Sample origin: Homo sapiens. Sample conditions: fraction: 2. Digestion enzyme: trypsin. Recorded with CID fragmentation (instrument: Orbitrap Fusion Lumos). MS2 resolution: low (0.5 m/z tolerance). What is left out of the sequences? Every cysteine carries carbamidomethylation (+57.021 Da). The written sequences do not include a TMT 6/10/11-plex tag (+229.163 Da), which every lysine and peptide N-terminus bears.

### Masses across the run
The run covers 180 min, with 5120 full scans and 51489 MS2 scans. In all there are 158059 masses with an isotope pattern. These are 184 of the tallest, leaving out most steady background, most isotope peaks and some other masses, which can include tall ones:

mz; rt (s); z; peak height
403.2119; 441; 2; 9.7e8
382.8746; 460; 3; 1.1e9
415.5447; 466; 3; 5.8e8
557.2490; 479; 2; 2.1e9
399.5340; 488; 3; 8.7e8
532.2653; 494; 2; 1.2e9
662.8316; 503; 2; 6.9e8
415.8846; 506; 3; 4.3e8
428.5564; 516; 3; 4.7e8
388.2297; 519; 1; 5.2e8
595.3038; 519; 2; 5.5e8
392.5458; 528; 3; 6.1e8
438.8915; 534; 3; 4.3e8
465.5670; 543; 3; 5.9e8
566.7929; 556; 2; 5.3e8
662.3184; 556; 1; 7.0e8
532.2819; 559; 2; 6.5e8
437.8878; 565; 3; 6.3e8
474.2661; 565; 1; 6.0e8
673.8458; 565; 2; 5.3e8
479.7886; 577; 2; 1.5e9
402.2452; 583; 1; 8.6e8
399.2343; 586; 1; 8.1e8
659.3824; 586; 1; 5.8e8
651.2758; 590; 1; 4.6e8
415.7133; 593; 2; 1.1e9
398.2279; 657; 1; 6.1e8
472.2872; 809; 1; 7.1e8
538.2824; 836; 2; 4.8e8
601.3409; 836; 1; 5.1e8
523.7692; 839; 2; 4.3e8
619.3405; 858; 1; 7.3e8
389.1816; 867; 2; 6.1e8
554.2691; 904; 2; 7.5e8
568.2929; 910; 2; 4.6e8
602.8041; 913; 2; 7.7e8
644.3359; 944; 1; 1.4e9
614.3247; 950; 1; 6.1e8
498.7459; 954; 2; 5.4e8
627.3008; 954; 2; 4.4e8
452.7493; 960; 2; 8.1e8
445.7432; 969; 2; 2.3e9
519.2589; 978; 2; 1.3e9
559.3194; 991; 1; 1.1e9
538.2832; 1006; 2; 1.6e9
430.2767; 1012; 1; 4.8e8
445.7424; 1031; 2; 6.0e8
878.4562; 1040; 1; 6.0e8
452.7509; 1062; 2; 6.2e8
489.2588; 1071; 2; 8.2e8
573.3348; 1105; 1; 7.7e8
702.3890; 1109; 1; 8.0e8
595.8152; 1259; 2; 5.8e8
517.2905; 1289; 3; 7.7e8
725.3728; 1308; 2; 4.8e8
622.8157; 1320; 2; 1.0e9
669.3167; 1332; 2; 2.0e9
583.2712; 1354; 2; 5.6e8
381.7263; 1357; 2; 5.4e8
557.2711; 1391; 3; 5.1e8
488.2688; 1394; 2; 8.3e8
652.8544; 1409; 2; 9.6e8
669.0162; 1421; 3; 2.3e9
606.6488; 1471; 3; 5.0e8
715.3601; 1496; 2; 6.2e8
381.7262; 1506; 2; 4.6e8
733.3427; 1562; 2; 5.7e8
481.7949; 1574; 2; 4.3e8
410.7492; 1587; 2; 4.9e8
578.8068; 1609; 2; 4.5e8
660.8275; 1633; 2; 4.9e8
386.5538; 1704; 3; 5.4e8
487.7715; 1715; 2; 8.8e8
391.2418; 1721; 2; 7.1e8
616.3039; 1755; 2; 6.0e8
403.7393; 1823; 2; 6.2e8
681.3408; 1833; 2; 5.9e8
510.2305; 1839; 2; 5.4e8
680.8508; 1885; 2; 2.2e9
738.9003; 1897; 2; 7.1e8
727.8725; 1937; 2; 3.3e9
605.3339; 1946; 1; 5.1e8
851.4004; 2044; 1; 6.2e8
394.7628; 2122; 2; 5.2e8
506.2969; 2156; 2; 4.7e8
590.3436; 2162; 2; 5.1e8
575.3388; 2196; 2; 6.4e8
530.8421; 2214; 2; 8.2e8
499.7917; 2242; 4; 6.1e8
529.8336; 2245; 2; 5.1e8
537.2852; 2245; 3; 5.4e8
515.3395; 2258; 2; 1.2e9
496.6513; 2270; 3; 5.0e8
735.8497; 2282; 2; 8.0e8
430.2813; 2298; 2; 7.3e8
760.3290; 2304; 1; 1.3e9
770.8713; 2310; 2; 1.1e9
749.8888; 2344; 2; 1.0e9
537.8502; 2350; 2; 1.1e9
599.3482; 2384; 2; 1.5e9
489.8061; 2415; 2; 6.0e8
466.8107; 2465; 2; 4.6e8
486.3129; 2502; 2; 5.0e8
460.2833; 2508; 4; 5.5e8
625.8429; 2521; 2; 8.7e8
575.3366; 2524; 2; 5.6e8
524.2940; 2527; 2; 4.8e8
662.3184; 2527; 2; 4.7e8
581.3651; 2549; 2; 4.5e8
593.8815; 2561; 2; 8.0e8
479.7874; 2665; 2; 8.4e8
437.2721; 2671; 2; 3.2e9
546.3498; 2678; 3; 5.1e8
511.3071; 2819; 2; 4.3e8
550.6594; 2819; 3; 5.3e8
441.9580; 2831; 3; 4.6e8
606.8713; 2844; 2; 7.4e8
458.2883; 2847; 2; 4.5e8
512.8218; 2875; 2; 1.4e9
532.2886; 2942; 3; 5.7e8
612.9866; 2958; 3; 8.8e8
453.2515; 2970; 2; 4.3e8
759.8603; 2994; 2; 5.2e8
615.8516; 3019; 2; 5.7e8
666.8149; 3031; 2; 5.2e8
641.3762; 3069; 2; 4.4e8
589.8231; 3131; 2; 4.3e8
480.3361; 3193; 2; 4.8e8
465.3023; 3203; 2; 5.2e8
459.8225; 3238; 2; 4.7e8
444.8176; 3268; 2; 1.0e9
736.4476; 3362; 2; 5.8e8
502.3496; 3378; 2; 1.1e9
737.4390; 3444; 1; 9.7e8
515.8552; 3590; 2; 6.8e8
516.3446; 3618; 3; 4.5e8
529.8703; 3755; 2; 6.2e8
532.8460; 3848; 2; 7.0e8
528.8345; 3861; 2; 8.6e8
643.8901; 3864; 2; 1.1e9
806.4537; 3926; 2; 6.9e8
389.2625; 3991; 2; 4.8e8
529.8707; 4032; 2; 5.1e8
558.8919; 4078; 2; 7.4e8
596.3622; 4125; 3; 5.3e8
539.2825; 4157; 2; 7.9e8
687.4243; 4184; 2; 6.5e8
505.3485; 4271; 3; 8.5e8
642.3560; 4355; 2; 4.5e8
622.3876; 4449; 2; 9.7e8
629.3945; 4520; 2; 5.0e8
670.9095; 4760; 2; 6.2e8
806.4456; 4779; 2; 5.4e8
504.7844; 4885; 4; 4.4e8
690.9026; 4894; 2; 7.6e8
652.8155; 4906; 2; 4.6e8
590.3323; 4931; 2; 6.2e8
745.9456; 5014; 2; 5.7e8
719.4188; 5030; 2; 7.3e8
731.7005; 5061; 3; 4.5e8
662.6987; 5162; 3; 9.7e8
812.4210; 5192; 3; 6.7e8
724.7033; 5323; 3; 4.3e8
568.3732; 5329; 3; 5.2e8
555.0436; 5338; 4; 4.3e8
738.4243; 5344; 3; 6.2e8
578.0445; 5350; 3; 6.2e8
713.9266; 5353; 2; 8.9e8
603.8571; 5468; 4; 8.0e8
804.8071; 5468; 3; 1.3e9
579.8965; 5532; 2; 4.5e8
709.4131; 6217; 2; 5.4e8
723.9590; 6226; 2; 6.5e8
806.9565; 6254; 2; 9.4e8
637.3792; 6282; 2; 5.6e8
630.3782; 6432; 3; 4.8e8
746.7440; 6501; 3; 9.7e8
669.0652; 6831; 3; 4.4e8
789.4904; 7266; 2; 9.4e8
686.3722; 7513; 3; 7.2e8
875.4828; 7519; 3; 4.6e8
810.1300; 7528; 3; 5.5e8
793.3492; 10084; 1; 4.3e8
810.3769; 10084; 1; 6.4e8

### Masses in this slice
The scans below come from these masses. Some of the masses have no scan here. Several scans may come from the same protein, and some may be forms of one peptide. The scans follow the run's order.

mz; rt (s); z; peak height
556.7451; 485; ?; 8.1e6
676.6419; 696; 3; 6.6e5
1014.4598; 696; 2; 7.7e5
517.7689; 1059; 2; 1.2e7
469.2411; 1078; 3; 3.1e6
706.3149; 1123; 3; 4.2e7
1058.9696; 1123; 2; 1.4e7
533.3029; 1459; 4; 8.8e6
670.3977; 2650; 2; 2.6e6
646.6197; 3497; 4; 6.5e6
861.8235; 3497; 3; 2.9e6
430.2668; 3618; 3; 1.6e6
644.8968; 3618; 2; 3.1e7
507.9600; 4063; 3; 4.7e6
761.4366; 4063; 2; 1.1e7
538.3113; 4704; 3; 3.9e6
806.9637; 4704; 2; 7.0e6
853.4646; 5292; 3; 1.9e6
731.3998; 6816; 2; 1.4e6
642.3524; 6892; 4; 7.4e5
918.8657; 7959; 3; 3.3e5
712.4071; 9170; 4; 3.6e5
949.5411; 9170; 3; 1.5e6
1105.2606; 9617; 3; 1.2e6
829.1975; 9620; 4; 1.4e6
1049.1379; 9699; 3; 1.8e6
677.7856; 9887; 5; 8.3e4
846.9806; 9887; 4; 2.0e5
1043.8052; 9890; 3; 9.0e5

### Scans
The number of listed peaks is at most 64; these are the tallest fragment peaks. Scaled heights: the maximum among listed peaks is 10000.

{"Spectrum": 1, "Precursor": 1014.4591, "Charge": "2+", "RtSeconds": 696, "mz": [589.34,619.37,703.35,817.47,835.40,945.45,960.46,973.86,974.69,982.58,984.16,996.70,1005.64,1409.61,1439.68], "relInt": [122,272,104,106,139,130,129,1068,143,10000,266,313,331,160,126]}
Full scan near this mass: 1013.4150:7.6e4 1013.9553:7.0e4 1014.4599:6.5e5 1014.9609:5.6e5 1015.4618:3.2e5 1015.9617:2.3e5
Likeliest peptide: ETENNQM(ox)TSESGATAGR - 90%
Marked peaks: 619.37: y(7), 1439.68: y(14), 589.34: b(3) +ETE, 703.35: b(4) +N, 945.45: b(6) +NQ, 1409.61: b(10), 1005.64: precursor-H2O++

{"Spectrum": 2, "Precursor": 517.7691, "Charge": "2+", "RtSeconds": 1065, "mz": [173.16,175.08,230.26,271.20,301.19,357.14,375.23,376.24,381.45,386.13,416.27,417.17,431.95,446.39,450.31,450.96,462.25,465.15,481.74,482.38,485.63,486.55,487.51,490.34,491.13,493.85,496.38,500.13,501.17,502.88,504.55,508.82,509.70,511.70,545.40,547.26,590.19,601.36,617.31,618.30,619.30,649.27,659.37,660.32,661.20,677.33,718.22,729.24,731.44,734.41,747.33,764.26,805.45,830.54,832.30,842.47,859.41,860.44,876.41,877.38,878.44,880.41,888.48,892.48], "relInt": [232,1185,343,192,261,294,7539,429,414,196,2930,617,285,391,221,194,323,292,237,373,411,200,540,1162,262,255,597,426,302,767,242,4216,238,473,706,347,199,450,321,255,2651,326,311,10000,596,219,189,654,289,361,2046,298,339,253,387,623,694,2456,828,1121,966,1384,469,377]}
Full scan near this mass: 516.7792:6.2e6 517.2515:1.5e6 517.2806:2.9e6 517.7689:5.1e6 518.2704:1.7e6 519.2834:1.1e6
Likeliest peptide: ADEDSIR - 99%
Marked peaks: 175.08: y(1) +R, 375.23: y(3) +SI, 490.34: y(4) +D, 619.30: y(5) +E, 734.41: y(6) +D, 301.19: b(1) +A, 416.27: b(2) +D, 545.40: b(3) +E, 660.32: b(4) +D, 747.33: b(5) +S, 860.44: b(6) +I, 271.20: y(2)-NH3, 601.36: y(5)-H2O, 729.24: b(5)-H2O, 842.47: b(6)-H2O, 508.82: precursor-H2O++, 376.24: y(3) M+1, 417.17: b(2) M+1, 661.20: b(4) M+1

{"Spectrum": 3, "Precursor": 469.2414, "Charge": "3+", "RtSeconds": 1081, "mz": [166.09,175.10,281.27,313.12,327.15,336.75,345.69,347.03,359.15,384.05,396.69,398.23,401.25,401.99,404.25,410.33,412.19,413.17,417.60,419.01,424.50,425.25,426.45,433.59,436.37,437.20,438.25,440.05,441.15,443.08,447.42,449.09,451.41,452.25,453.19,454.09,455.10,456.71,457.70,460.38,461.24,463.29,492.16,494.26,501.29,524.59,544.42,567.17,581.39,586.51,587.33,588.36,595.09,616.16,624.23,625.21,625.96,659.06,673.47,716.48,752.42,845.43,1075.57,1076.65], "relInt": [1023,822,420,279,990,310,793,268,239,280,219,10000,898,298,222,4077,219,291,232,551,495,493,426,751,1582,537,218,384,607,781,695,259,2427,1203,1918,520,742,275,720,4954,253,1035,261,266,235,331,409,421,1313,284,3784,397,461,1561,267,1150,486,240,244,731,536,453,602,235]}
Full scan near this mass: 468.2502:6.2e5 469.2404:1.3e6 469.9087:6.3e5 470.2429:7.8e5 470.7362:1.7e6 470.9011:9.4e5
Likeliest peptide: ELDEETERR - 99%
Marked peaks: 175.10: y(1) +R, 166.09: y(2)++ +R, 460.38: y(3) +E, 281.27: y(4)++ +T, 410.33: y(6)++ +EE, 587.33: b(3) +ELD, 716.48: b(4) +E, 845.43: b(5) +E, 1075.57: b(7) +TE, 616.16: b(8)++ +R, 401.25: y(6)-H2O++, 463.29: precursor-H2O+++, 461.24: y(3) M+1, 588.36: b(3) M+1, 1076.65: b(7) M+1

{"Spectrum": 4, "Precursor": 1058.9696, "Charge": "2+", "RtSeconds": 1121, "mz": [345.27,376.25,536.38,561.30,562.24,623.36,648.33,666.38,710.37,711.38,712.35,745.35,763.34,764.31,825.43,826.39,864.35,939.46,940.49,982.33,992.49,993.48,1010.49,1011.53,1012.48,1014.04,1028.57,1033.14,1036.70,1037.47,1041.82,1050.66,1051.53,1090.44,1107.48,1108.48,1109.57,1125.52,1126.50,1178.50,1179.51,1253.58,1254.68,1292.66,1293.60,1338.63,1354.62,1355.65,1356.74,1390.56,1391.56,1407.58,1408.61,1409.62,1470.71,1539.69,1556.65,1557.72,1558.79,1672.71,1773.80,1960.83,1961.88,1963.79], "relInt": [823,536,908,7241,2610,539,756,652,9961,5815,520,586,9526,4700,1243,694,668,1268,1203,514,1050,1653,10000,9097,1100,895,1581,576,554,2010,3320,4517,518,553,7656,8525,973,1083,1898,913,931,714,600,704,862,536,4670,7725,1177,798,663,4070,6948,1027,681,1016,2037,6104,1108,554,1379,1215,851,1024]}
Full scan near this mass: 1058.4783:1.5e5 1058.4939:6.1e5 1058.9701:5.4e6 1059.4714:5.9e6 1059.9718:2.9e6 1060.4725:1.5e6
Likeliest peptide: DTDSDTQDANDSSCK - 99%
Marked peaks: 376.25: y(1) +K, 536.38: y(2) +C, 623.36: y(3) +S, 710.37: y(4) +S, 825.43: y(5) +D, 939.46: y(6) +N, 1010.49: y(7) +A, 1125.52: y(8) +D, 1253.58: y(9) +Q, 1354.62: y(10) +T, 1556.65: y(12) +SD, 345.27: b(1) +D, 561.30: b(3) +TD, 648.33: b(4) +S, 763.34: b(5) +D, 864.35: b(6) +T, 992.49: b(7) +Q, 1107.48: b(8) +D, 1178.50: b(9) +A, 1292.66: b(10) +N, 1407.58: b(11) +D, 993.48: y(7)-NH3, 1108.48: y(8)-NH3, 1539.69: y(12)-NH3, 745.35: b(5)-H2O, 1090.44: b(8)-NH3, 1390.56: b(11)-NH3, 562.24: b(3) M+1, 711.38: y(4) M+1, 764.31: b(5) M+1, 826.39: y(5) M+1, 1109.57: y(8)-NH3 M+1, 1254.68: y(9) M+1, 1391.56: b(11)-NH3 M+1

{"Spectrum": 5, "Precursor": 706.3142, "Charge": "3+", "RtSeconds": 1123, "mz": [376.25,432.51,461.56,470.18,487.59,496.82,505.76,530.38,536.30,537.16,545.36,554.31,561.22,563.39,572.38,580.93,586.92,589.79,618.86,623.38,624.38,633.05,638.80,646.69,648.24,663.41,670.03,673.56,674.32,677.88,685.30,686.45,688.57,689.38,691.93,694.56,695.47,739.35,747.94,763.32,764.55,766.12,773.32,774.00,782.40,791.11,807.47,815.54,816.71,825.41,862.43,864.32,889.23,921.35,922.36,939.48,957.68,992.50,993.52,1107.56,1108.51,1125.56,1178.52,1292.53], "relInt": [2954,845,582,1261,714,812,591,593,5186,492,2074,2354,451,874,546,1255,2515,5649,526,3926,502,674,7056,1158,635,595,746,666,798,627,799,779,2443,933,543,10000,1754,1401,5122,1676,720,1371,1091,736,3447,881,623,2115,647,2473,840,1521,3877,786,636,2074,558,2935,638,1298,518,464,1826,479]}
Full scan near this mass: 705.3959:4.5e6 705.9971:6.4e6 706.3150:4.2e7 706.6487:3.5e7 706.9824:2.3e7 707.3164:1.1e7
Same neutral mass as scan 4, at another charge and at about the same time. Recurring here: scan 4's b(9), b(10), y(1), y(2), y(3), y(5), y(6) and y(8).
Likeliest peptide: DTDSDTQDANDSSCK - 99%
Marked peaks: 376.25: y(1) +K, 536.30: y(2) +C, 623.38: y(3) +S, 825.41: y(5) +DS, 939.48: y(6) +N, 505.76: y(7)++ +A, 1125.56: y(8) +D, 563.39: y(8)++, 677.88: y(10)++ +TQ, 561.22: b(3) +DTD, 648.24: b(4) +S, 763.32: b(5) +D, 864.32: b(6) +T, 1178.52: b(9) +QDA, 589.79: b(9)++, 1292.53: b(10) +N, 646.69: b(10)++, 747.94: b(12)++ +DS, 807.47: y(5)-H2O, 921.35: y(6)-H2O, 545.36: b(8)-H2O++, 580.93: b(9)-H2O++, 782.40: b(13)-H2O++, 862.43: b(14)-H2O++, 496.82: b(7)++ or y(7)-H2O++, 554.31: b(8)++ or y(8)-H2O++, 992.50: b(7) or y(7)-H2O, 1107.56: b(8) or y(8)-H2O, 537.16: y(2) M+1, 624.38: y(3) M+1

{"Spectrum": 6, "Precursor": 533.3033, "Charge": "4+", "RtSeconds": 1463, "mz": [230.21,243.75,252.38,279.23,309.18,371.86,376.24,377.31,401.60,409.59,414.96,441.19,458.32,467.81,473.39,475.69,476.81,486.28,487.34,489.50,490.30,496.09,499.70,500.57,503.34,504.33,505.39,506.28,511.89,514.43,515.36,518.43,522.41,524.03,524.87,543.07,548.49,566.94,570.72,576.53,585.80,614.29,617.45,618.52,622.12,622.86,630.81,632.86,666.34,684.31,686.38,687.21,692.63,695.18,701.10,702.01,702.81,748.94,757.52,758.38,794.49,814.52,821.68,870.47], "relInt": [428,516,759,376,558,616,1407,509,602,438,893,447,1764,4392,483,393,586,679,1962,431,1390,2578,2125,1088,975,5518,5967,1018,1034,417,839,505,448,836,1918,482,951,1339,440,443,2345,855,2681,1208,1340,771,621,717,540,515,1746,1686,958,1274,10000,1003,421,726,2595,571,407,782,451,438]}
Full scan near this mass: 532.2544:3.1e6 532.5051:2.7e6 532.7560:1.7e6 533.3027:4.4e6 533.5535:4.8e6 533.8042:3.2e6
Likeliest peptide: QQQQQQHQHLLQK - 99%
Marked peaks: 376.24: y(1) +K, 504.33: y(2) +Q, 617.45: y(3) +L, 566.94: y(7)++, 695.18: y(9)++ +QQ, 614.29: b(3) +QQQ, 870.47: b(5) +QQ, 701.10: b(9)++, 467.81: b(9)+++, 757.52: b(10)++ +L, 505.39: b(10)+++, 585.80: b(12)+++ +LQ, 487.34: y(2)-NH3, 458.32: a(2), 377.31: y(1) M+1, 618.52: y(3) M+1

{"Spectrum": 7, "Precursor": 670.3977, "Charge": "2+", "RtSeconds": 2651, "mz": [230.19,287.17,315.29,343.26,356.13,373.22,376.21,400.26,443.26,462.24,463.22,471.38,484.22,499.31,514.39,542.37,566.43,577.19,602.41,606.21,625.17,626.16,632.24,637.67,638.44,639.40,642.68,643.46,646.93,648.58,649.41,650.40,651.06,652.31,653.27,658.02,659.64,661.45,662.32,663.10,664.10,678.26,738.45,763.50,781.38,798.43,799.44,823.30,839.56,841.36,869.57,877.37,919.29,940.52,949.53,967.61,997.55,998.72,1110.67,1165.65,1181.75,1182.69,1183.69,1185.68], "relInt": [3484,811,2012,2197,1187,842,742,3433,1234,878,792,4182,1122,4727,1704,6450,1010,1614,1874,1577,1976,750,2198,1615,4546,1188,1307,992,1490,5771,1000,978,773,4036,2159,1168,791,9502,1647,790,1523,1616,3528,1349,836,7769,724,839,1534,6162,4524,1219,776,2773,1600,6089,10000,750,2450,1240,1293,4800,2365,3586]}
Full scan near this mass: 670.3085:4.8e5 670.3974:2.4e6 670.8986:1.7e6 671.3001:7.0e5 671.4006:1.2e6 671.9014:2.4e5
Likeliest peptide: LGAAPVTQPTR - 99%
Marked peaks: 373.22: y(3) +PTR, 602.41: y(5) +TQ, 798.43: y(7) +PV, 869.57: y(8) +A, 940.52: y(9) +A, 997.55: y(10) +G, 499.31: y(10)++, 343.26: b(1) +L, 400.26: b(2) +G, 471.38: b(3) +A, 542.37: b(4) +A, 738.45: b(6) +PV, 839.56: b(7) +T, 967.61: b(8) +Q, 1165.65: b(10) +PT, 356.13: y(3)-NH3, 484.22: y(4)-NH3, 781.38: y(7)-NH3, 949.53: b(8)-H2O, 315.29: a(1), 443.26: a(3), 514.39: a(4), 661.45: precursor-H2O++, 799.44: y(7) M+1, 998.72: y(10) M+1

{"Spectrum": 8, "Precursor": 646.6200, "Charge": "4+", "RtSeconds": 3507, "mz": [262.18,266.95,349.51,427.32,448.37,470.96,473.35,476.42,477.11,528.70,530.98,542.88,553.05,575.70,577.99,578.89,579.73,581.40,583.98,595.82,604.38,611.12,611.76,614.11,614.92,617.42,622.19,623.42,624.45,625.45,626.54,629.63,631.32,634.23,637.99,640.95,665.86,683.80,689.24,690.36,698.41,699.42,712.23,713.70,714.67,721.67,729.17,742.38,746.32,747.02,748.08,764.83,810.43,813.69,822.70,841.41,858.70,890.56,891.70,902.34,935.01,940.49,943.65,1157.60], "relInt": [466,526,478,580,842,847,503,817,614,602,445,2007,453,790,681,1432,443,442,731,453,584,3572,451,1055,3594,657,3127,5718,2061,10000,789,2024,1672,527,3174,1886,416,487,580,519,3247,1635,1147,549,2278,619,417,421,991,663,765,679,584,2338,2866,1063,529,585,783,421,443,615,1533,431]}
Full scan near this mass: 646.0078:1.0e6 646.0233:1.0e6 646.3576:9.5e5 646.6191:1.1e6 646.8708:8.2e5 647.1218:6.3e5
Likeliest peptide: ASQPDLVDTPTSSKPQPK - 99%
Marked peaks: 473.35: y(2) +PK, 698.41: y(4) +PQ, 714.67: y(9)++, 822.70: y(11)++ +DT, 841.41: b(6), 940.49: b(7) +V, 578.89: b(9)++ +DT, 943.65: b(14)++, 813.69: y(11)-H2O++, 712.23: b(12)-H2O++, 699.42: y(4) M+1

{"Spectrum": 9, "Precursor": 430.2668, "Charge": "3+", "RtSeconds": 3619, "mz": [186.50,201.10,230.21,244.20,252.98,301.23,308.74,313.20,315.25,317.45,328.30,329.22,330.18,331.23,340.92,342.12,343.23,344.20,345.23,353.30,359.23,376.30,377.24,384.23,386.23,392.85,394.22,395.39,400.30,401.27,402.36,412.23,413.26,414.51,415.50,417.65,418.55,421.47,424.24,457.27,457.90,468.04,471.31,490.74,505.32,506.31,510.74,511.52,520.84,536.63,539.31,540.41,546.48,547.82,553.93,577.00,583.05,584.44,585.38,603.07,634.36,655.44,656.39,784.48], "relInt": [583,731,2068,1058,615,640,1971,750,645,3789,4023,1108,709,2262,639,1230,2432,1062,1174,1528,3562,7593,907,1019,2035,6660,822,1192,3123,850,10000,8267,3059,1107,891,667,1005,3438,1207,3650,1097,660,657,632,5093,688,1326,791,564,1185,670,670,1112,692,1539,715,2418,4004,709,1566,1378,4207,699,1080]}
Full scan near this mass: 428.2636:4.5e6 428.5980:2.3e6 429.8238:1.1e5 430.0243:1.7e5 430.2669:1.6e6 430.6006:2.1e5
Likeliest peptide: VAALAEEK - 99%
Marked peaks: 376.30: y(1) +K, 505.32: y(2) +E, 634.36: y(3) +E, 353.30: y(4)++ +A, 400.30: b(2) +VA, 471.31: b(3) +A, 584.44: b(4) +L, 655.44: b(5) +A, 328.30: b(5)++, 784.48: b(6) +E, 392.85: b(6)++, 457.27: b(7)++ +E, 301.23: a(1), 424.24: precursor-H2O+++, 377.24: y(1) M+1, 401.27: b(2) M+1, 506.31: y(2) M+1, 585.38: b(4) M+1, 656.39: b(5) M+1

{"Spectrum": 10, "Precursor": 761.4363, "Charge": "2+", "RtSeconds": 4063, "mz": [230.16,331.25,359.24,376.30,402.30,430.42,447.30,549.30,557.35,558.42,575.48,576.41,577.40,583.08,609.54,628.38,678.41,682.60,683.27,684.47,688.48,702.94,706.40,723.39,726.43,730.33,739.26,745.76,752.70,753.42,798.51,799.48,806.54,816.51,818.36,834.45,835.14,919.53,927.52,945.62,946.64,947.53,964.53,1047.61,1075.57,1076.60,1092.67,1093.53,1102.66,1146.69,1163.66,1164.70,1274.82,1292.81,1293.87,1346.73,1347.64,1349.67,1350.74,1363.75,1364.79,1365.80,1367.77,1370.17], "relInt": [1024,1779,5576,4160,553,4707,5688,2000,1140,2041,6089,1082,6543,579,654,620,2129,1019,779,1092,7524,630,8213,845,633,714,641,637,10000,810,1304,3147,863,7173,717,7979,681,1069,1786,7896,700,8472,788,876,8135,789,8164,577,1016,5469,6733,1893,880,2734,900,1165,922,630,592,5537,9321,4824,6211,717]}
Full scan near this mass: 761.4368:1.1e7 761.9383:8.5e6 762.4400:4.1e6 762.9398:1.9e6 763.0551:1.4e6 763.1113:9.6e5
Likeliest peptide: EAFEQLQAK - 99%
Marked peaks: 376.30: y(1) +K, 447.30: y(2) +A, 575.48: y(3) +Q, 688.48: y(4) +L, 816.51: y(5) +Q, 945.62: y(6) +E, 1092.67: y(7) +F, 1163.66: y(8) +A, 359.24: b(1) +E, 430.42: b(2) +A, 577.40: b(3) +F, 706.40: b(4) +E, 834.45: b(5) +Q, 947.53: b(6) +L, 1075.57: b(7) +Q, 1146.69: b(8) +A, 557.35: y(3)-H2O, 558.42: y(3)-NH3, 798.51: y(5)-H2O, 927.52: y(6)-H2O, 331.25: a(1), 402.30: a(2), 549.30: a(3), 678.41: a(4), 919.53: a(6), 1047.61: a(7), 752.70: precursor-H2O++, 753.42: precursor-NH3++, 576.41: y(3) M+1, 946.64: y(6) M+1, 1076.60: b(7) M+1, 1093.53: y(7) M+1, 1164.70: y(8) M+1

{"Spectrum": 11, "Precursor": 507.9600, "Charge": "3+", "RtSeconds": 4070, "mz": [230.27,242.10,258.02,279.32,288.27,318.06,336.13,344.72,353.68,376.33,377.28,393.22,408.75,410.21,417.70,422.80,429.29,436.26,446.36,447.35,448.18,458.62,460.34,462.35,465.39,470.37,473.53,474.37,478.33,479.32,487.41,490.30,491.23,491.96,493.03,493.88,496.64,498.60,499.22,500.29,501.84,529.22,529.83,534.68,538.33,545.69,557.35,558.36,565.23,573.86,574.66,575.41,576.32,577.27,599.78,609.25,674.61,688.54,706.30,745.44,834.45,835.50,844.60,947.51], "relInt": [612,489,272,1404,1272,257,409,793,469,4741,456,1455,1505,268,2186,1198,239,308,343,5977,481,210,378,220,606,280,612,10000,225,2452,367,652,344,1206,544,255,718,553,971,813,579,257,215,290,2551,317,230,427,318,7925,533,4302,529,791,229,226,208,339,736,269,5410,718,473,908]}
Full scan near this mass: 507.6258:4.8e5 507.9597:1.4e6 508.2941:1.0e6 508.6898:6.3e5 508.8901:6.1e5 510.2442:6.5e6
Same neutral mass as scan 10, at another charge and at about the same time. Shared peaks include that scan's b(3), b(4), b(5), b(6), y(1), y(2), y(3) and y(4).
Likeliest peptide: EAFEQLQAK - 99%
Marked peaks: 376.33: y(1) +K, 447.35: y(2) +A, 575.41: y(3) +Q, 288.27: y(3)++, 688.54: y(4) +L, 577.27: b(3) +EAF, 706.30: b(4) +E, 353.68: b(4)++, 834.45: b(5) +Q, 417.70: b(5)++, 947.51: b(6) +L, 474.37: b(6)++, 573.86: b(8)++ +QA, 429.29: y(2)-H2O, 557.35: y(3)-H2O, 558.36: y(3)-NH3, 408.75: y(5)++ or b(5)-H2O++, 377.28: y(1) M+1, 448.18: y(2) M+1, 576.32: y(3) M+1, 835.50: b(5) M+1

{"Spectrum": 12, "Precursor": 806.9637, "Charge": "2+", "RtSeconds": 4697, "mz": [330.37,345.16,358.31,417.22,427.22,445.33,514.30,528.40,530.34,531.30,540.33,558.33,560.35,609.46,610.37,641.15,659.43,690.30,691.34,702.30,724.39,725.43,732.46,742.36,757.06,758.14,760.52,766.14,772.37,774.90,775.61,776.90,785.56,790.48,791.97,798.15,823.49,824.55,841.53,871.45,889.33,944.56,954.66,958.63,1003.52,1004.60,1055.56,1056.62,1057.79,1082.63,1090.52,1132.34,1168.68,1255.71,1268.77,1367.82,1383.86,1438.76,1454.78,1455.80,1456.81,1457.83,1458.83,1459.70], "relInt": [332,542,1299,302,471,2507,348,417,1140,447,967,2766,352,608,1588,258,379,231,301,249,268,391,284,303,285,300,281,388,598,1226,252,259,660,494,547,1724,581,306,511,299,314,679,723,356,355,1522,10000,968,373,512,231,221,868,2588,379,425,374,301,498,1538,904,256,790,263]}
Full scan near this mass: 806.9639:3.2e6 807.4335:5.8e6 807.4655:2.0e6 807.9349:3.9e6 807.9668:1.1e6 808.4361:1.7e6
Likeliest peptide: QSIPSVLQGEVAR - 99%
Marked peaks: 345.16: y(3) +VAR, 531.30: y(5) +GE, 659.43: y(6) +Q, 772.37: y(7) +L, 871.45: y(8) +V, 958.63: y(9) +S, 1055.56: y(10) +P, 528.40: y(10)++, 1168.68: y(11) +I, 1255.71: y(12) +S, 358.31: b(1) +Q, 445.33: b(2) +S, 558.33: b(3) +I, 742.36: b(5) +PS, 841.53: b(6) +V, 954.66: b(7) +L, 1082.63: b(8) +Q, 1268.77: b(10) +GE, 1367.82: b(11) +V, 1438.76: b(12) +A, 514.30: y(5)-NH3, 427.22: b(2)-H2O, 540.33: b(3)-H2O, 724.39: b(5)-H2O, 725.43: b(5)-NH3, 823.49: b(6)-H2O, 417.22: a(2), 530.34: a(3), 798.15: precursor-H2O++, 1056.62: y(10) M+1

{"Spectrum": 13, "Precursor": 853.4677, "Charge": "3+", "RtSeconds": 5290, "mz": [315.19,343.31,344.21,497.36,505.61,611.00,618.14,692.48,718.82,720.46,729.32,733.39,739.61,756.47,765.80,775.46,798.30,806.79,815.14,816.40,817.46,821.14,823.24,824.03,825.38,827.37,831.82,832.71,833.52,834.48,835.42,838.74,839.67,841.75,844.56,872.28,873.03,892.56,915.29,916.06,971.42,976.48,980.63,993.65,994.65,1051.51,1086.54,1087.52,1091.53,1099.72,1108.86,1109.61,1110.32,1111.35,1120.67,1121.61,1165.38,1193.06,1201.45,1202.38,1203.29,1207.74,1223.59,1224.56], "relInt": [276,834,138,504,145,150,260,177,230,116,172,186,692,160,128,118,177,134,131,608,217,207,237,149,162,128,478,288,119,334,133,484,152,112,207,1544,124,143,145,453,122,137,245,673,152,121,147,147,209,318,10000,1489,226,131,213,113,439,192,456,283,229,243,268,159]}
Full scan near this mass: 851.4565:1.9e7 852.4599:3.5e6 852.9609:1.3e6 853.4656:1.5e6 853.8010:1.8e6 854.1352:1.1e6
Likeliest peptide: IPCESPPLEVVDTTASTKR - 99%
Marked peaks: 993.65: y(7), 497.36: y(7)++, 1207.74: y(9) +VD, 872.28: y(14)++, 1108.86: y(18)++, 343.31: b(1) +I, 816.40: b(5), 1099.72: y(18)-H2O++, 817.46: b(5) M+1, 994.65: y(7) M+1

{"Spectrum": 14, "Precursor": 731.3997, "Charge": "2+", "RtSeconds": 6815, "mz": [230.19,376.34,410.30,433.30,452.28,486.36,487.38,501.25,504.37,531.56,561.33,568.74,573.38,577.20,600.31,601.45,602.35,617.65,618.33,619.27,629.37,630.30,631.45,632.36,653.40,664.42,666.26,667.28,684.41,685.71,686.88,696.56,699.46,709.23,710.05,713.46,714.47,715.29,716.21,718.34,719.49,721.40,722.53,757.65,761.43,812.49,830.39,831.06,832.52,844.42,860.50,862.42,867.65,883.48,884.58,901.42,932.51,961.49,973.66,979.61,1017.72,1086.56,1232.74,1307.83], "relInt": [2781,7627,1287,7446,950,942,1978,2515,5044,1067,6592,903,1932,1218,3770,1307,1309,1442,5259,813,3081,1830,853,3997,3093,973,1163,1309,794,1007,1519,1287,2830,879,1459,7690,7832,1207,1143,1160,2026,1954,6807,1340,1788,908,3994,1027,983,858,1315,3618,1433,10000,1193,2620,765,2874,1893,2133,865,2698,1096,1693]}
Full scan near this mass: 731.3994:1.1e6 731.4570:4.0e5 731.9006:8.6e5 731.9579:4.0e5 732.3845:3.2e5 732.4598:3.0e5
Likeliest peptide: AAEEEAAAGGK - 60%
Marked peaks: 376.34: y(1) +K, 433.30: y(2) +G, 561.33: y(4) +AG, 632.36: y(5) +A, 832.52: y(7) +EA, 961.49: y(8) +E, 501.25: b(3) +AAE, 630.30: b(4) +E, 830.39: b(6) +EA, 901.42: b(7) +A, 1086.56: b(10) +AGG, 883.48: b(7)-H2O, 602.35: a(4), 722.53: precursor-H2O++, 631.45: b(4) M+1, 884.58: b(7)-H2O M+1

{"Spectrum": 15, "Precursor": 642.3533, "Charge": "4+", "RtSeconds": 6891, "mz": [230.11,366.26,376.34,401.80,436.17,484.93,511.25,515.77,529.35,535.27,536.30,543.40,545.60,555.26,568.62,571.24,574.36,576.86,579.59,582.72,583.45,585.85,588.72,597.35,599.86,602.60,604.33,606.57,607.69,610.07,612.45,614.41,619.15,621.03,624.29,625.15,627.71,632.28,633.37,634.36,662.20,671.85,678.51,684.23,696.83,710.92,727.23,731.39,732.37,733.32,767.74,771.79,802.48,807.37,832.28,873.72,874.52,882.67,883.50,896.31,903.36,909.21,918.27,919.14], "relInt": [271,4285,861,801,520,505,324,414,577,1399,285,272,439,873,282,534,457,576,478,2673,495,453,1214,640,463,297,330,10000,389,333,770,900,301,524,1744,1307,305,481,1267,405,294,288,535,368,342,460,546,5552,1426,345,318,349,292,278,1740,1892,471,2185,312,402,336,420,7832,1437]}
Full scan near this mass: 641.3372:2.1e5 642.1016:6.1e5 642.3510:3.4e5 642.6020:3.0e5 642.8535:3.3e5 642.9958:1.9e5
Likeliest peptide: TFVPAMTAIHGPPITAPVVCTR as its M+1 isotope - 99%
Marked peaks: 436.17: y(3) +CTR, 535.27: y(4) +V, 731.39: y(6) +PV, 366.26: y(6)++, 802.48: y(7) +A, 401.80: y(7)++, 903.36: y(8) +T, 678.51: b(11)++, 832.28: b(14)++ +PPI, 882.67: b(15)++ +T, 918.27: b(16)++ +A, 873.72: b(15)-H2O++, 536.30: y(4) M+1, 732.37: y(6) M+1

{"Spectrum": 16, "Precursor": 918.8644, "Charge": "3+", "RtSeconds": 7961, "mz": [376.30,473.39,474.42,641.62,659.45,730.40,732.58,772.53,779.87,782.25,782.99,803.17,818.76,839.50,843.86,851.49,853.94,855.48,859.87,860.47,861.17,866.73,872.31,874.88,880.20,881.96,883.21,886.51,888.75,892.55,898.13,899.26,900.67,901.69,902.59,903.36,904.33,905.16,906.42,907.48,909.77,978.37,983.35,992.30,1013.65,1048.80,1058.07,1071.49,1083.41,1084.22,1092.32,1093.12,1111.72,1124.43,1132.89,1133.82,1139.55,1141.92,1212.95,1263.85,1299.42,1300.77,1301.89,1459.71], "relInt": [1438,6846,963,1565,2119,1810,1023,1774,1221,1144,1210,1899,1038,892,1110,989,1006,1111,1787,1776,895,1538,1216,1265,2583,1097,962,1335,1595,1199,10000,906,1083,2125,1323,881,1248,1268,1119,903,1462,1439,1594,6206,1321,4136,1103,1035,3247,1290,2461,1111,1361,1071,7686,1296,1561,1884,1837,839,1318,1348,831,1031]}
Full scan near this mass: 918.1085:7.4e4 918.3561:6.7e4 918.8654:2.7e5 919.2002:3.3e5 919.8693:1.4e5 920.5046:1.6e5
Likeliest peptide: TFYIIEREPLINTYISVPK - 99%
Marked peaks: 376.30: y(1) +K, 473.39: y(2) +P, 659.45: y(4) +SV, 772.53: y(5) +I, 1263.85: y(9), 880.20: y(13)++, 1212.95: y(18)++, 641.62: b(8)++, 803.17: b(11)++ +PLI, 860.47: b(12)++ +N, 992.30: b(14)++ +TY, 1048.80: b(15)++ +I, 1092.32: b(16)++ +S, 1141.92: b(17)++ +V, 901.69: b(13)-H2O++, 1083.41: b(16)-H2O++, 1132.89: b(17)-H2O++, 839.50: a(5), 474.42: y(2) M+1

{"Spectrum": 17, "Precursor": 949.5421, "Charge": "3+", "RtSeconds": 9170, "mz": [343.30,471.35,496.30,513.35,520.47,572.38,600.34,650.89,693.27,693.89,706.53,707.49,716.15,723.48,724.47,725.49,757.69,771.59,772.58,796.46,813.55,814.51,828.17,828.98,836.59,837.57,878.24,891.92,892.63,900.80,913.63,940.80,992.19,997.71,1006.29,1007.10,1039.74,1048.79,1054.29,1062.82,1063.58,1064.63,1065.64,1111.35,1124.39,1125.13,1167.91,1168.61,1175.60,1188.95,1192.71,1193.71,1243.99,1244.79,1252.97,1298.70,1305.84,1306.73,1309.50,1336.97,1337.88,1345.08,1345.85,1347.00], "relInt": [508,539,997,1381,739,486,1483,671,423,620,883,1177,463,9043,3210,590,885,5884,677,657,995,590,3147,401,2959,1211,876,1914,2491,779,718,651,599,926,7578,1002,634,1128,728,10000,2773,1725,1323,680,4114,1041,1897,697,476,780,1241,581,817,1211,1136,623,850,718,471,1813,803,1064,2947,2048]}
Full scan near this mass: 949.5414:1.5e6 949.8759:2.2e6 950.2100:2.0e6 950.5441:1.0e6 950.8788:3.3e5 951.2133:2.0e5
Likeliest peptide: LQEGRPEFGGLQLQDLLPLPLQR - 99%
Marked peaks: 513.35: y(4), 723.48: y(6) +PL, 836.59: y(7) +L, 1064.63: y(9) +DL, 1192.71: y(10) +Q, 1305.84: y(11) +L, 1124.39: y(20)++, 1188.95: y(21)++ +E, 1252.97: y(22)++ +Q, 343.30: b(1) +L, 471.35: b(2) +Q, 600.34: b(3) +E, 813.55: b(5) +GR, 520.47: b(7)++ +PE, 650.89: b(10)++ +FGG, 707.49: b(11)++ +L, 771.59: b(12)++ +Q, 828.17: b(13)++ +L, 891.92: b(14)++ +Q, 1006.29: b(16)++ +DL, 1062.82: b(17)++ +L, 1111.35: b(18)++ +P, 1167.91: b(19)++ +L, 1336.97: b(22)++ +PLQ, 496.30: y(4)-NH3, 706.53: y(6)-NH3, 1175.60: y(10)-NH3, 796.46: b(5)-NH3, 1168.61: b(8)-H2O, 572.38: a(3), 724.47: y(6) M+1, 814.51: b(5) M+1, 837.57: y(7) M+1, 1065.64: y(9) M+1, 1193.71: y(10) M+1, 1306.73: y(11) M+1

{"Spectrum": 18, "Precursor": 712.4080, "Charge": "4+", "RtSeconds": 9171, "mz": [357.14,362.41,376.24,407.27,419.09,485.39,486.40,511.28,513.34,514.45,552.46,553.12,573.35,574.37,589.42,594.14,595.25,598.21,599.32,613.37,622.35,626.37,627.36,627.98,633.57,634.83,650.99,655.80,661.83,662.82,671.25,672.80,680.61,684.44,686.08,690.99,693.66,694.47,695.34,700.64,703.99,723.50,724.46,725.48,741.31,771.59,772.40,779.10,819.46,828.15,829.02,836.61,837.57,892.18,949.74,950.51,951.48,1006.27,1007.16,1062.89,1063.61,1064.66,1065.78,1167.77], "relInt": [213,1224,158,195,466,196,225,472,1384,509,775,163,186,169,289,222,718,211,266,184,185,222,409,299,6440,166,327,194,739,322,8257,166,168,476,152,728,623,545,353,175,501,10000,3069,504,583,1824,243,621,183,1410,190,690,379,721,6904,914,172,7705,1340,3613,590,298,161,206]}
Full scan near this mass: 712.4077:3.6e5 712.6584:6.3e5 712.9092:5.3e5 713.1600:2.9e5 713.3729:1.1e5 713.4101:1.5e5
Same neutral mass as scan 17, in a different charge state and at about the same time. Shared peaks include that scan's b(13)++, b(14)++, b(16)++, b(17)++, b(19)++, y(4), y(6) and y(7).
Likeliest peptide: LQEGRPEFGGLQLQDLLPLPLQR - 99%
Marked peaks: 513.34: y(4), 626.37: y(5) +L, 723.50: y(6) +P, 362.41: y(6)++, 836.61: y(7) +L, 650.99: b(10)++, 771.59: b(12)++ +LQ, 828.15: b(13)++ +L, 892.18: b(14)++ +Q, 1006.27: b(16)++ +DL, 1062.89: b(17)++ +L, 1167.77: b(19)++ +PL, 949.74: y(8) or b(15)++, 514.45: y(4) M+1, 724.46: y(6) M+1, 837.57: y(7) M+1

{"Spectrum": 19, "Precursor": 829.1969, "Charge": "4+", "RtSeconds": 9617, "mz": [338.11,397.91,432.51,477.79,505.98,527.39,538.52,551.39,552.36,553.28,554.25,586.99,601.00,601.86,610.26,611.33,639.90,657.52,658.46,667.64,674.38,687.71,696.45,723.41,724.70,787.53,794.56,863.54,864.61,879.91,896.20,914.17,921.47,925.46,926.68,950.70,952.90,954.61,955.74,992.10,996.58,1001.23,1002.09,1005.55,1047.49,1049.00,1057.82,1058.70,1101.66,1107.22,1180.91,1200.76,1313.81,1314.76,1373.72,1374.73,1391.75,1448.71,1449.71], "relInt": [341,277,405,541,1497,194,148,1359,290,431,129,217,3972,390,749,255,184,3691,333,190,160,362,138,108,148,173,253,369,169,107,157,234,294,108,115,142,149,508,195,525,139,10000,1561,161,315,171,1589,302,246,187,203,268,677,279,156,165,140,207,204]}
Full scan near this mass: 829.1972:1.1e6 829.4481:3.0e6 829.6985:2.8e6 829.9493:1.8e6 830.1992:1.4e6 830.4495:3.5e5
Likeliest peptide: LIAPAVCFVIPPTDPEALALADSLGSQYR - 99%
Marked peaks: 338.11: y(2) +YR, 553.28: y(4) +SQ, 610.26: y(5) +G, 1001.23: y(19)++, 1057.82: y(20)++ +I, 527.39: b(3) +LIA, 794.56: b(6) +PAV, 954.61: b(7) +C, 1101.66: b(8) +F, 551.39: b(8)++, 1200.76: b(9) +V, 601.00: b(9)++, 1313.81: b(10) +I, 657.52: b(10)++, 992.10: y(19)-H2O++, 554.25: y(4) M+1, 611.33: y(5) M+1, 955.74: b(7) M+1, 1314.76: b(10) M+1

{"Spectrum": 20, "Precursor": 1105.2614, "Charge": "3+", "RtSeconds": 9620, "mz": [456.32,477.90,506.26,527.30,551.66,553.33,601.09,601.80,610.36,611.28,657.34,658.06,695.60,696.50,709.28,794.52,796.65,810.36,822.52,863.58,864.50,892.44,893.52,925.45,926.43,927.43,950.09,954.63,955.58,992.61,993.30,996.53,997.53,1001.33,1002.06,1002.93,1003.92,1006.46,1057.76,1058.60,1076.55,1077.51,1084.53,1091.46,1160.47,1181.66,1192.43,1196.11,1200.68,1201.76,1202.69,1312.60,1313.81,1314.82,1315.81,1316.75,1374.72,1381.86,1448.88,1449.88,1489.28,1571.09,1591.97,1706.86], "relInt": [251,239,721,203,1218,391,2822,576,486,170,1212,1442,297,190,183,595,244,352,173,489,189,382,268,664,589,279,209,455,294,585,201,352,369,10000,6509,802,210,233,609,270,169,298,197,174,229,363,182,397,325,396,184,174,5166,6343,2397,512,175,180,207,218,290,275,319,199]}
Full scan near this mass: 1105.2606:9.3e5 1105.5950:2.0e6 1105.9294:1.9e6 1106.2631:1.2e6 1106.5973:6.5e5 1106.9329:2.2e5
Same neutral mass as scan 19, at another charge and at about the same time. Recurring here: that scan's b(9), b(9)++, b(10), b(10)++, y(4), y(5), y(19)++ and y(20)++.
Likeliest peptide: LIAPAVCFVIPPTDPEALALADSLGSQYR - 90%
Marked peaks: 553.33: y(4), 610.36: y(5) +G, 810.36: y(7) +SL, 925.45: y(8) +D, 996.53: y(9) +A, 1001.33: y(19)++, 1057.76: y(20)++ +I, 456.32: b(2) +LI, 527.30: b(3) +A, 695.60: b(5) +PA, 794.52: b(6) +V, 954.63: b(7) +C, 551.66: b(8)++ +F, 1200.68: b(9) +V, 601.09: b(9)++, 1313.81: b(10) +I, 657.34: b(10)++, 1002.06: b(17)-H2O++, 611.28: y(5) M+1, 955.58: b(7) M+1

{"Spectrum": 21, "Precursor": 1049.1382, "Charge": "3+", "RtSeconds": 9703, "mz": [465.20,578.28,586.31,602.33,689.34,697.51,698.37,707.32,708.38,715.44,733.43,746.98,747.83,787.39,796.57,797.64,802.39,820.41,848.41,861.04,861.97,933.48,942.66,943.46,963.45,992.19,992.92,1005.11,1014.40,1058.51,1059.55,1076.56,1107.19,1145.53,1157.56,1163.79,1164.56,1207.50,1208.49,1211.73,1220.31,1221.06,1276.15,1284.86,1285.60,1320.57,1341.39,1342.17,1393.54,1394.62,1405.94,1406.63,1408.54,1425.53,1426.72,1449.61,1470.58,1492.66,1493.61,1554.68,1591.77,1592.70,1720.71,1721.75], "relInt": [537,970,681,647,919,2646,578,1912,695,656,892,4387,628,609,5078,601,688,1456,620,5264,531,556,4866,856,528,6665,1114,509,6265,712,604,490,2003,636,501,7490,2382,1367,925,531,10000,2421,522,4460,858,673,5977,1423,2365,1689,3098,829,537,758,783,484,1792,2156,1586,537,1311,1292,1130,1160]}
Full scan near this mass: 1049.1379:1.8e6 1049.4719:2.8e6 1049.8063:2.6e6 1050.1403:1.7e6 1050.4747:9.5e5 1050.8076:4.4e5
Likeliest peptide: ENIM(ox)DDDEGEVVEYVDDLLELEETS - 99%
Marked peaks: 465.20: y(4), 578.28: y(5) +L, 707.32: y(6) +E, 820.41: y(7) +L, 933.48: y(8) +L, 1425.53: y(12), 1554.68: y(13) +E, 586.31: b(3) +ENI, 733.43: b(4) +M(ox), 848.41: b(5) +D, 963.45: b(6) +D, 1207.50: b(8) +DE, 1393.54: b(10) +GE, 697.51: b(10)++, 1492.66: b(11) +V, 746.98: b(11)++, 1591.77: b(12) +V, 796.57: b(12)++, 1720.71: b(13) +E, 861.04: b(13)++, 942.66: b(14)++ +Y, 992.19: b(15)++ +V, 1107.19: b(17)++ +DD, 1163.79: b(18)++ +L, 1220.31: b(19)++ +L, 1284.86: b(20)++ +E, 1341.39: b(21)++ +L, 1405.94: b(22)++ +E, 1470.58: b(23)++ +E, 689.34: y(6)-H2O, 802.39: y(7)-H2O, 1145.53: y(10)-H2O, 715.44: b(4)-H2O, 787.39: b(12)-H2O++, 708.38: y(6) M+1, 1208.49: b(8) M+1, 1394.62: b(10) M+1, 1426.72: y(12) M+1, 1493.61: b(11) M+1, 1592.70: b(12) M+1, 1721.75: b(13) M+1

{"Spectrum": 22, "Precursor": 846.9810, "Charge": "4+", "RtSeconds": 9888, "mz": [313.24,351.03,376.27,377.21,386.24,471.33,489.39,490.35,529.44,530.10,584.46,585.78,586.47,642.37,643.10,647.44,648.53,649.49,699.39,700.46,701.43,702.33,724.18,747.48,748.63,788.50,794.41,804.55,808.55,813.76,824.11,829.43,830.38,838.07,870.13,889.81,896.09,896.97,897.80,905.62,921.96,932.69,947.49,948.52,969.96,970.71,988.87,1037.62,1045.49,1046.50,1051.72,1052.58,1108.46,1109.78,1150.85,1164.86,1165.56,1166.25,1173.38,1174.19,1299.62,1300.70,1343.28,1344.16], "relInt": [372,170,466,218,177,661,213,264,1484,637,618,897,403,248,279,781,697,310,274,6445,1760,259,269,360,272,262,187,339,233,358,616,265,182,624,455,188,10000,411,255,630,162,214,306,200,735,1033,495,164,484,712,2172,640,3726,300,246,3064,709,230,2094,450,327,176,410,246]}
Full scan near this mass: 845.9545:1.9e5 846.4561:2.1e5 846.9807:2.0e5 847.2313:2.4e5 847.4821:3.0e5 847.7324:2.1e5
Likeliest peptide: HIQDAPEEFISELAEYLIKPLNK - 99%
Marked peaks: 376.27: y(1) +K, 490.35: y(2) +N, 700.46: y(4) +PL, 529.44: y(5)++ +K, 585.78: y(6)++ +I, 988.87: y(13)++, 794.41: b(5), 870.13: b(13)++, 905.62: b(14)++ +A, 969.96: b(15)++ +E, 1051.72: b(16)++ +Y, 1108.46: b(17)++ +L, 1164.86: b(18)++ +I, 1343.28: b(19)++ +K, 896.09: b(19)+++, 701.43: y(4) M+1

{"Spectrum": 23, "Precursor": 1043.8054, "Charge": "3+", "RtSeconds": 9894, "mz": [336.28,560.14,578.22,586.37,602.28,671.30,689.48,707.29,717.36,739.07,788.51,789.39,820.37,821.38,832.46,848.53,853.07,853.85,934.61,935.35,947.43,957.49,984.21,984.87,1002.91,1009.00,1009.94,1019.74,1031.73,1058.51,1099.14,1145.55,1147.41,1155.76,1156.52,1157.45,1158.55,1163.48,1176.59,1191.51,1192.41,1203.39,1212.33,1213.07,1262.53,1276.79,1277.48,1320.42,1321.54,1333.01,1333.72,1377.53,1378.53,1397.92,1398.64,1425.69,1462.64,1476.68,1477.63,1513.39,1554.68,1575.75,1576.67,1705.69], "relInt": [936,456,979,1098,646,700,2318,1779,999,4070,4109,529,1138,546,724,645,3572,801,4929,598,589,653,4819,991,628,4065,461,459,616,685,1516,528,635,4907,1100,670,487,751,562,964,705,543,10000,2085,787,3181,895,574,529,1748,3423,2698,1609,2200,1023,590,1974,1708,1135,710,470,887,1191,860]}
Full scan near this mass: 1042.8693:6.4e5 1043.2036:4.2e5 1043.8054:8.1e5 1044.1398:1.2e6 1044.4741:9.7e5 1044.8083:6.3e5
Compared with scan 21, the neutral mass is about 16.00 Da lighter. The peaks in common include scan 21's b(3), y(5), y(6), y(7), y(12) and y(13). Moved by the same mass: scan 21's b(4) to 717.36, b(5) to 832.46, b(6) to 947.43, b(8) to 1191.51, b(10) to 1377.53.
Likeliest peptide: ENIMDDDEGEVVEYVDDLLELEETS - 99%
Marked peaks: 336.28: y(3) +ETS, 578.22: y(5) +LE, 707.29: y(6) +E, 820.37: y(7) +L, 1163.48: y(10) +DDL, 1262.53: y(11) +V, 1425.69: y(12) +Y, 1554.68: y(13) +E, 586.37: b(3) +ENI, 717.36: b(4) +M, 832.46: b(5) +D, 947.43: b(6) +D, 1191.51: b(8) +DE, 1377.53: b(10) +GE, 1476.68: b(11) +V, 739.07: b(11)++, 1575.75: b(12) +V, 788.51: b(12)++, 853.07: b(13)++ +E, 934.61: b(14)++ +Y, 984.21: b(15)++ +V, 1099.14: b(17)++ +DD, 1155.76: b(18)++ +L, 1212.33: b(19)++ +L, 1276.79: b(20)++ +E, 1333.01: b(21)++ +L, 1397.92: b(22)++ +E, 1462.64: b(23)++ +E, 1145.55: y(10)-H2O, 821.38: y(7) M+1, 1192.41: b(8) M+1, 1378.53: b(10) M+1, 1477.63: b(11) M+1

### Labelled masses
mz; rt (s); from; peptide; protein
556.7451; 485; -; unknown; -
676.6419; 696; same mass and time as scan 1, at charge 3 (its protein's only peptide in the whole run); ETENNQM(ox)TSESGATAGR; PJA2 (rests on one peptide)
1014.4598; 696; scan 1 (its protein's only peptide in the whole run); ETENNQM(ox)TSESGATAGR; PJA2 (rests on one peptide)
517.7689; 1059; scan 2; ADEDSIR; TP63
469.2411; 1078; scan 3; ELDEETERR; PPL
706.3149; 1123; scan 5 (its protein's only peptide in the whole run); DTDSDTQDANDSSCK; DLGAP4 (rests on one peptide)
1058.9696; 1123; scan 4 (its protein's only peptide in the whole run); DTDSDTQDANDSSCK; DLGAP4 (rests on one peptide)
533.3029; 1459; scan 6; QQQQQQHQHLLQK; TP63
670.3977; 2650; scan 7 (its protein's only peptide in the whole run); LGAAPVTQPTR; COL16A1 (rests on one peptide)
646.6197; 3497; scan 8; ASQPDLVDTPTSSKPQPK; MKI67
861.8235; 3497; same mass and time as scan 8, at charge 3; ASQPDLVDTPTSSKPQPK; MKI67
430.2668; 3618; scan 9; VAALAEEK; PPL
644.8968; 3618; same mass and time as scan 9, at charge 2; VAALAEEK; PPL
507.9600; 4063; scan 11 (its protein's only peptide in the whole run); EAFEQLQAK; ZWINT (rests on one peptide)
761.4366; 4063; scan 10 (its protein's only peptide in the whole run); EAFEQLQAK; ZWINT (rests on one peptide)
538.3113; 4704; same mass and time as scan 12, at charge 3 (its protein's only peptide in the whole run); QSIPSVLQGEVAR; MED15 (rests on one peptide)
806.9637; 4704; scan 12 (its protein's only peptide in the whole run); QSIPSVLQGEVAR; MED15 (rests on one peptide)
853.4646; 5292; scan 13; IPCESPPLEVVDTTASTKR; MKI67
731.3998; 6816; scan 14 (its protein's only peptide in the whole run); AAEEEAAAGGK (uncertain); BMAL2, if the peptide is right (rests on one peptide)
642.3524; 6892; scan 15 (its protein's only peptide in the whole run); TFVPAMTAIHGPPITAPVVCTR as its M+1 isotope; MED15 (rests on one peptide)
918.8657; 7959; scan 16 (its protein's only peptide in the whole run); TFYIIEREPLINTYISVPK; TRAPPC5 (rests on one peptide)
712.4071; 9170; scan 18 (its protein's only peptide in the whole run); LQEGRPEFGGLQLQDLLPLPLQR; ARHGEF39 (rests on one peptide)
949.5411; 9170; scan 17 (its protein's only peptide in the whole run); LQEGRPEFGGLQLQDLLPLPLQR; ARHGEF39 (rests on one peptide)
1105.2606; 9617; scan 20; LIAPAVCFVIPPTDPEALALADSLGSQYR; PPL
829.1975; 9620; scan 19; LIAPAVCFVIPPTDPEALALADSLGSQYR; PPL
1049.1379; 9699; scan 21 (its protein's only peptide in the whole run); ENIM(ox)DDDEGEVVEYVDDLLELEETS; CRTAP (rests on one peptide)
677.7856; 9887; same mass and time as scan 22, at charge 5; HIQDAPEEFISELAEYLIKPLNK; UFL1
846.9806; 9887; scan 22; HIQDAPEEFISELAEYLIKPLNK; UFL1
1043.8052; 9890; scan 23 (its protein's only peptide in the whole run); ENIMDDDEGEVVEYVDDLLELEETS; CRTAP (rests on one peptide)

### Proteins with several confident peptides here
- Scans 2 and 6: 2 peptides of Tumor protein 63 (TP63, Q9H3D4). These scans cover residues 354-360 and 437-449 of its 680 residues.
- Scans 3, 9, 19 and 20: 3 peptides of Periplakin (PPL, O60437). These scans cover residues 443-471, 898-906 and 1038-1045 of its 1756 residues.
- Scans 8 and 13: 2 peptides of Proliferation marker protein Ki-67 (MKI67, P46013). These scans cover residues 1739-1756 and 2704-2722 of its 3256 residues.
- Scans 12 and 15: 2 peptides of Mediator of RNA polymerase II transcription subunit 15 (MED15, Q96RN5). These scans cover residues 641-662 and 672-684 of its 788 residues.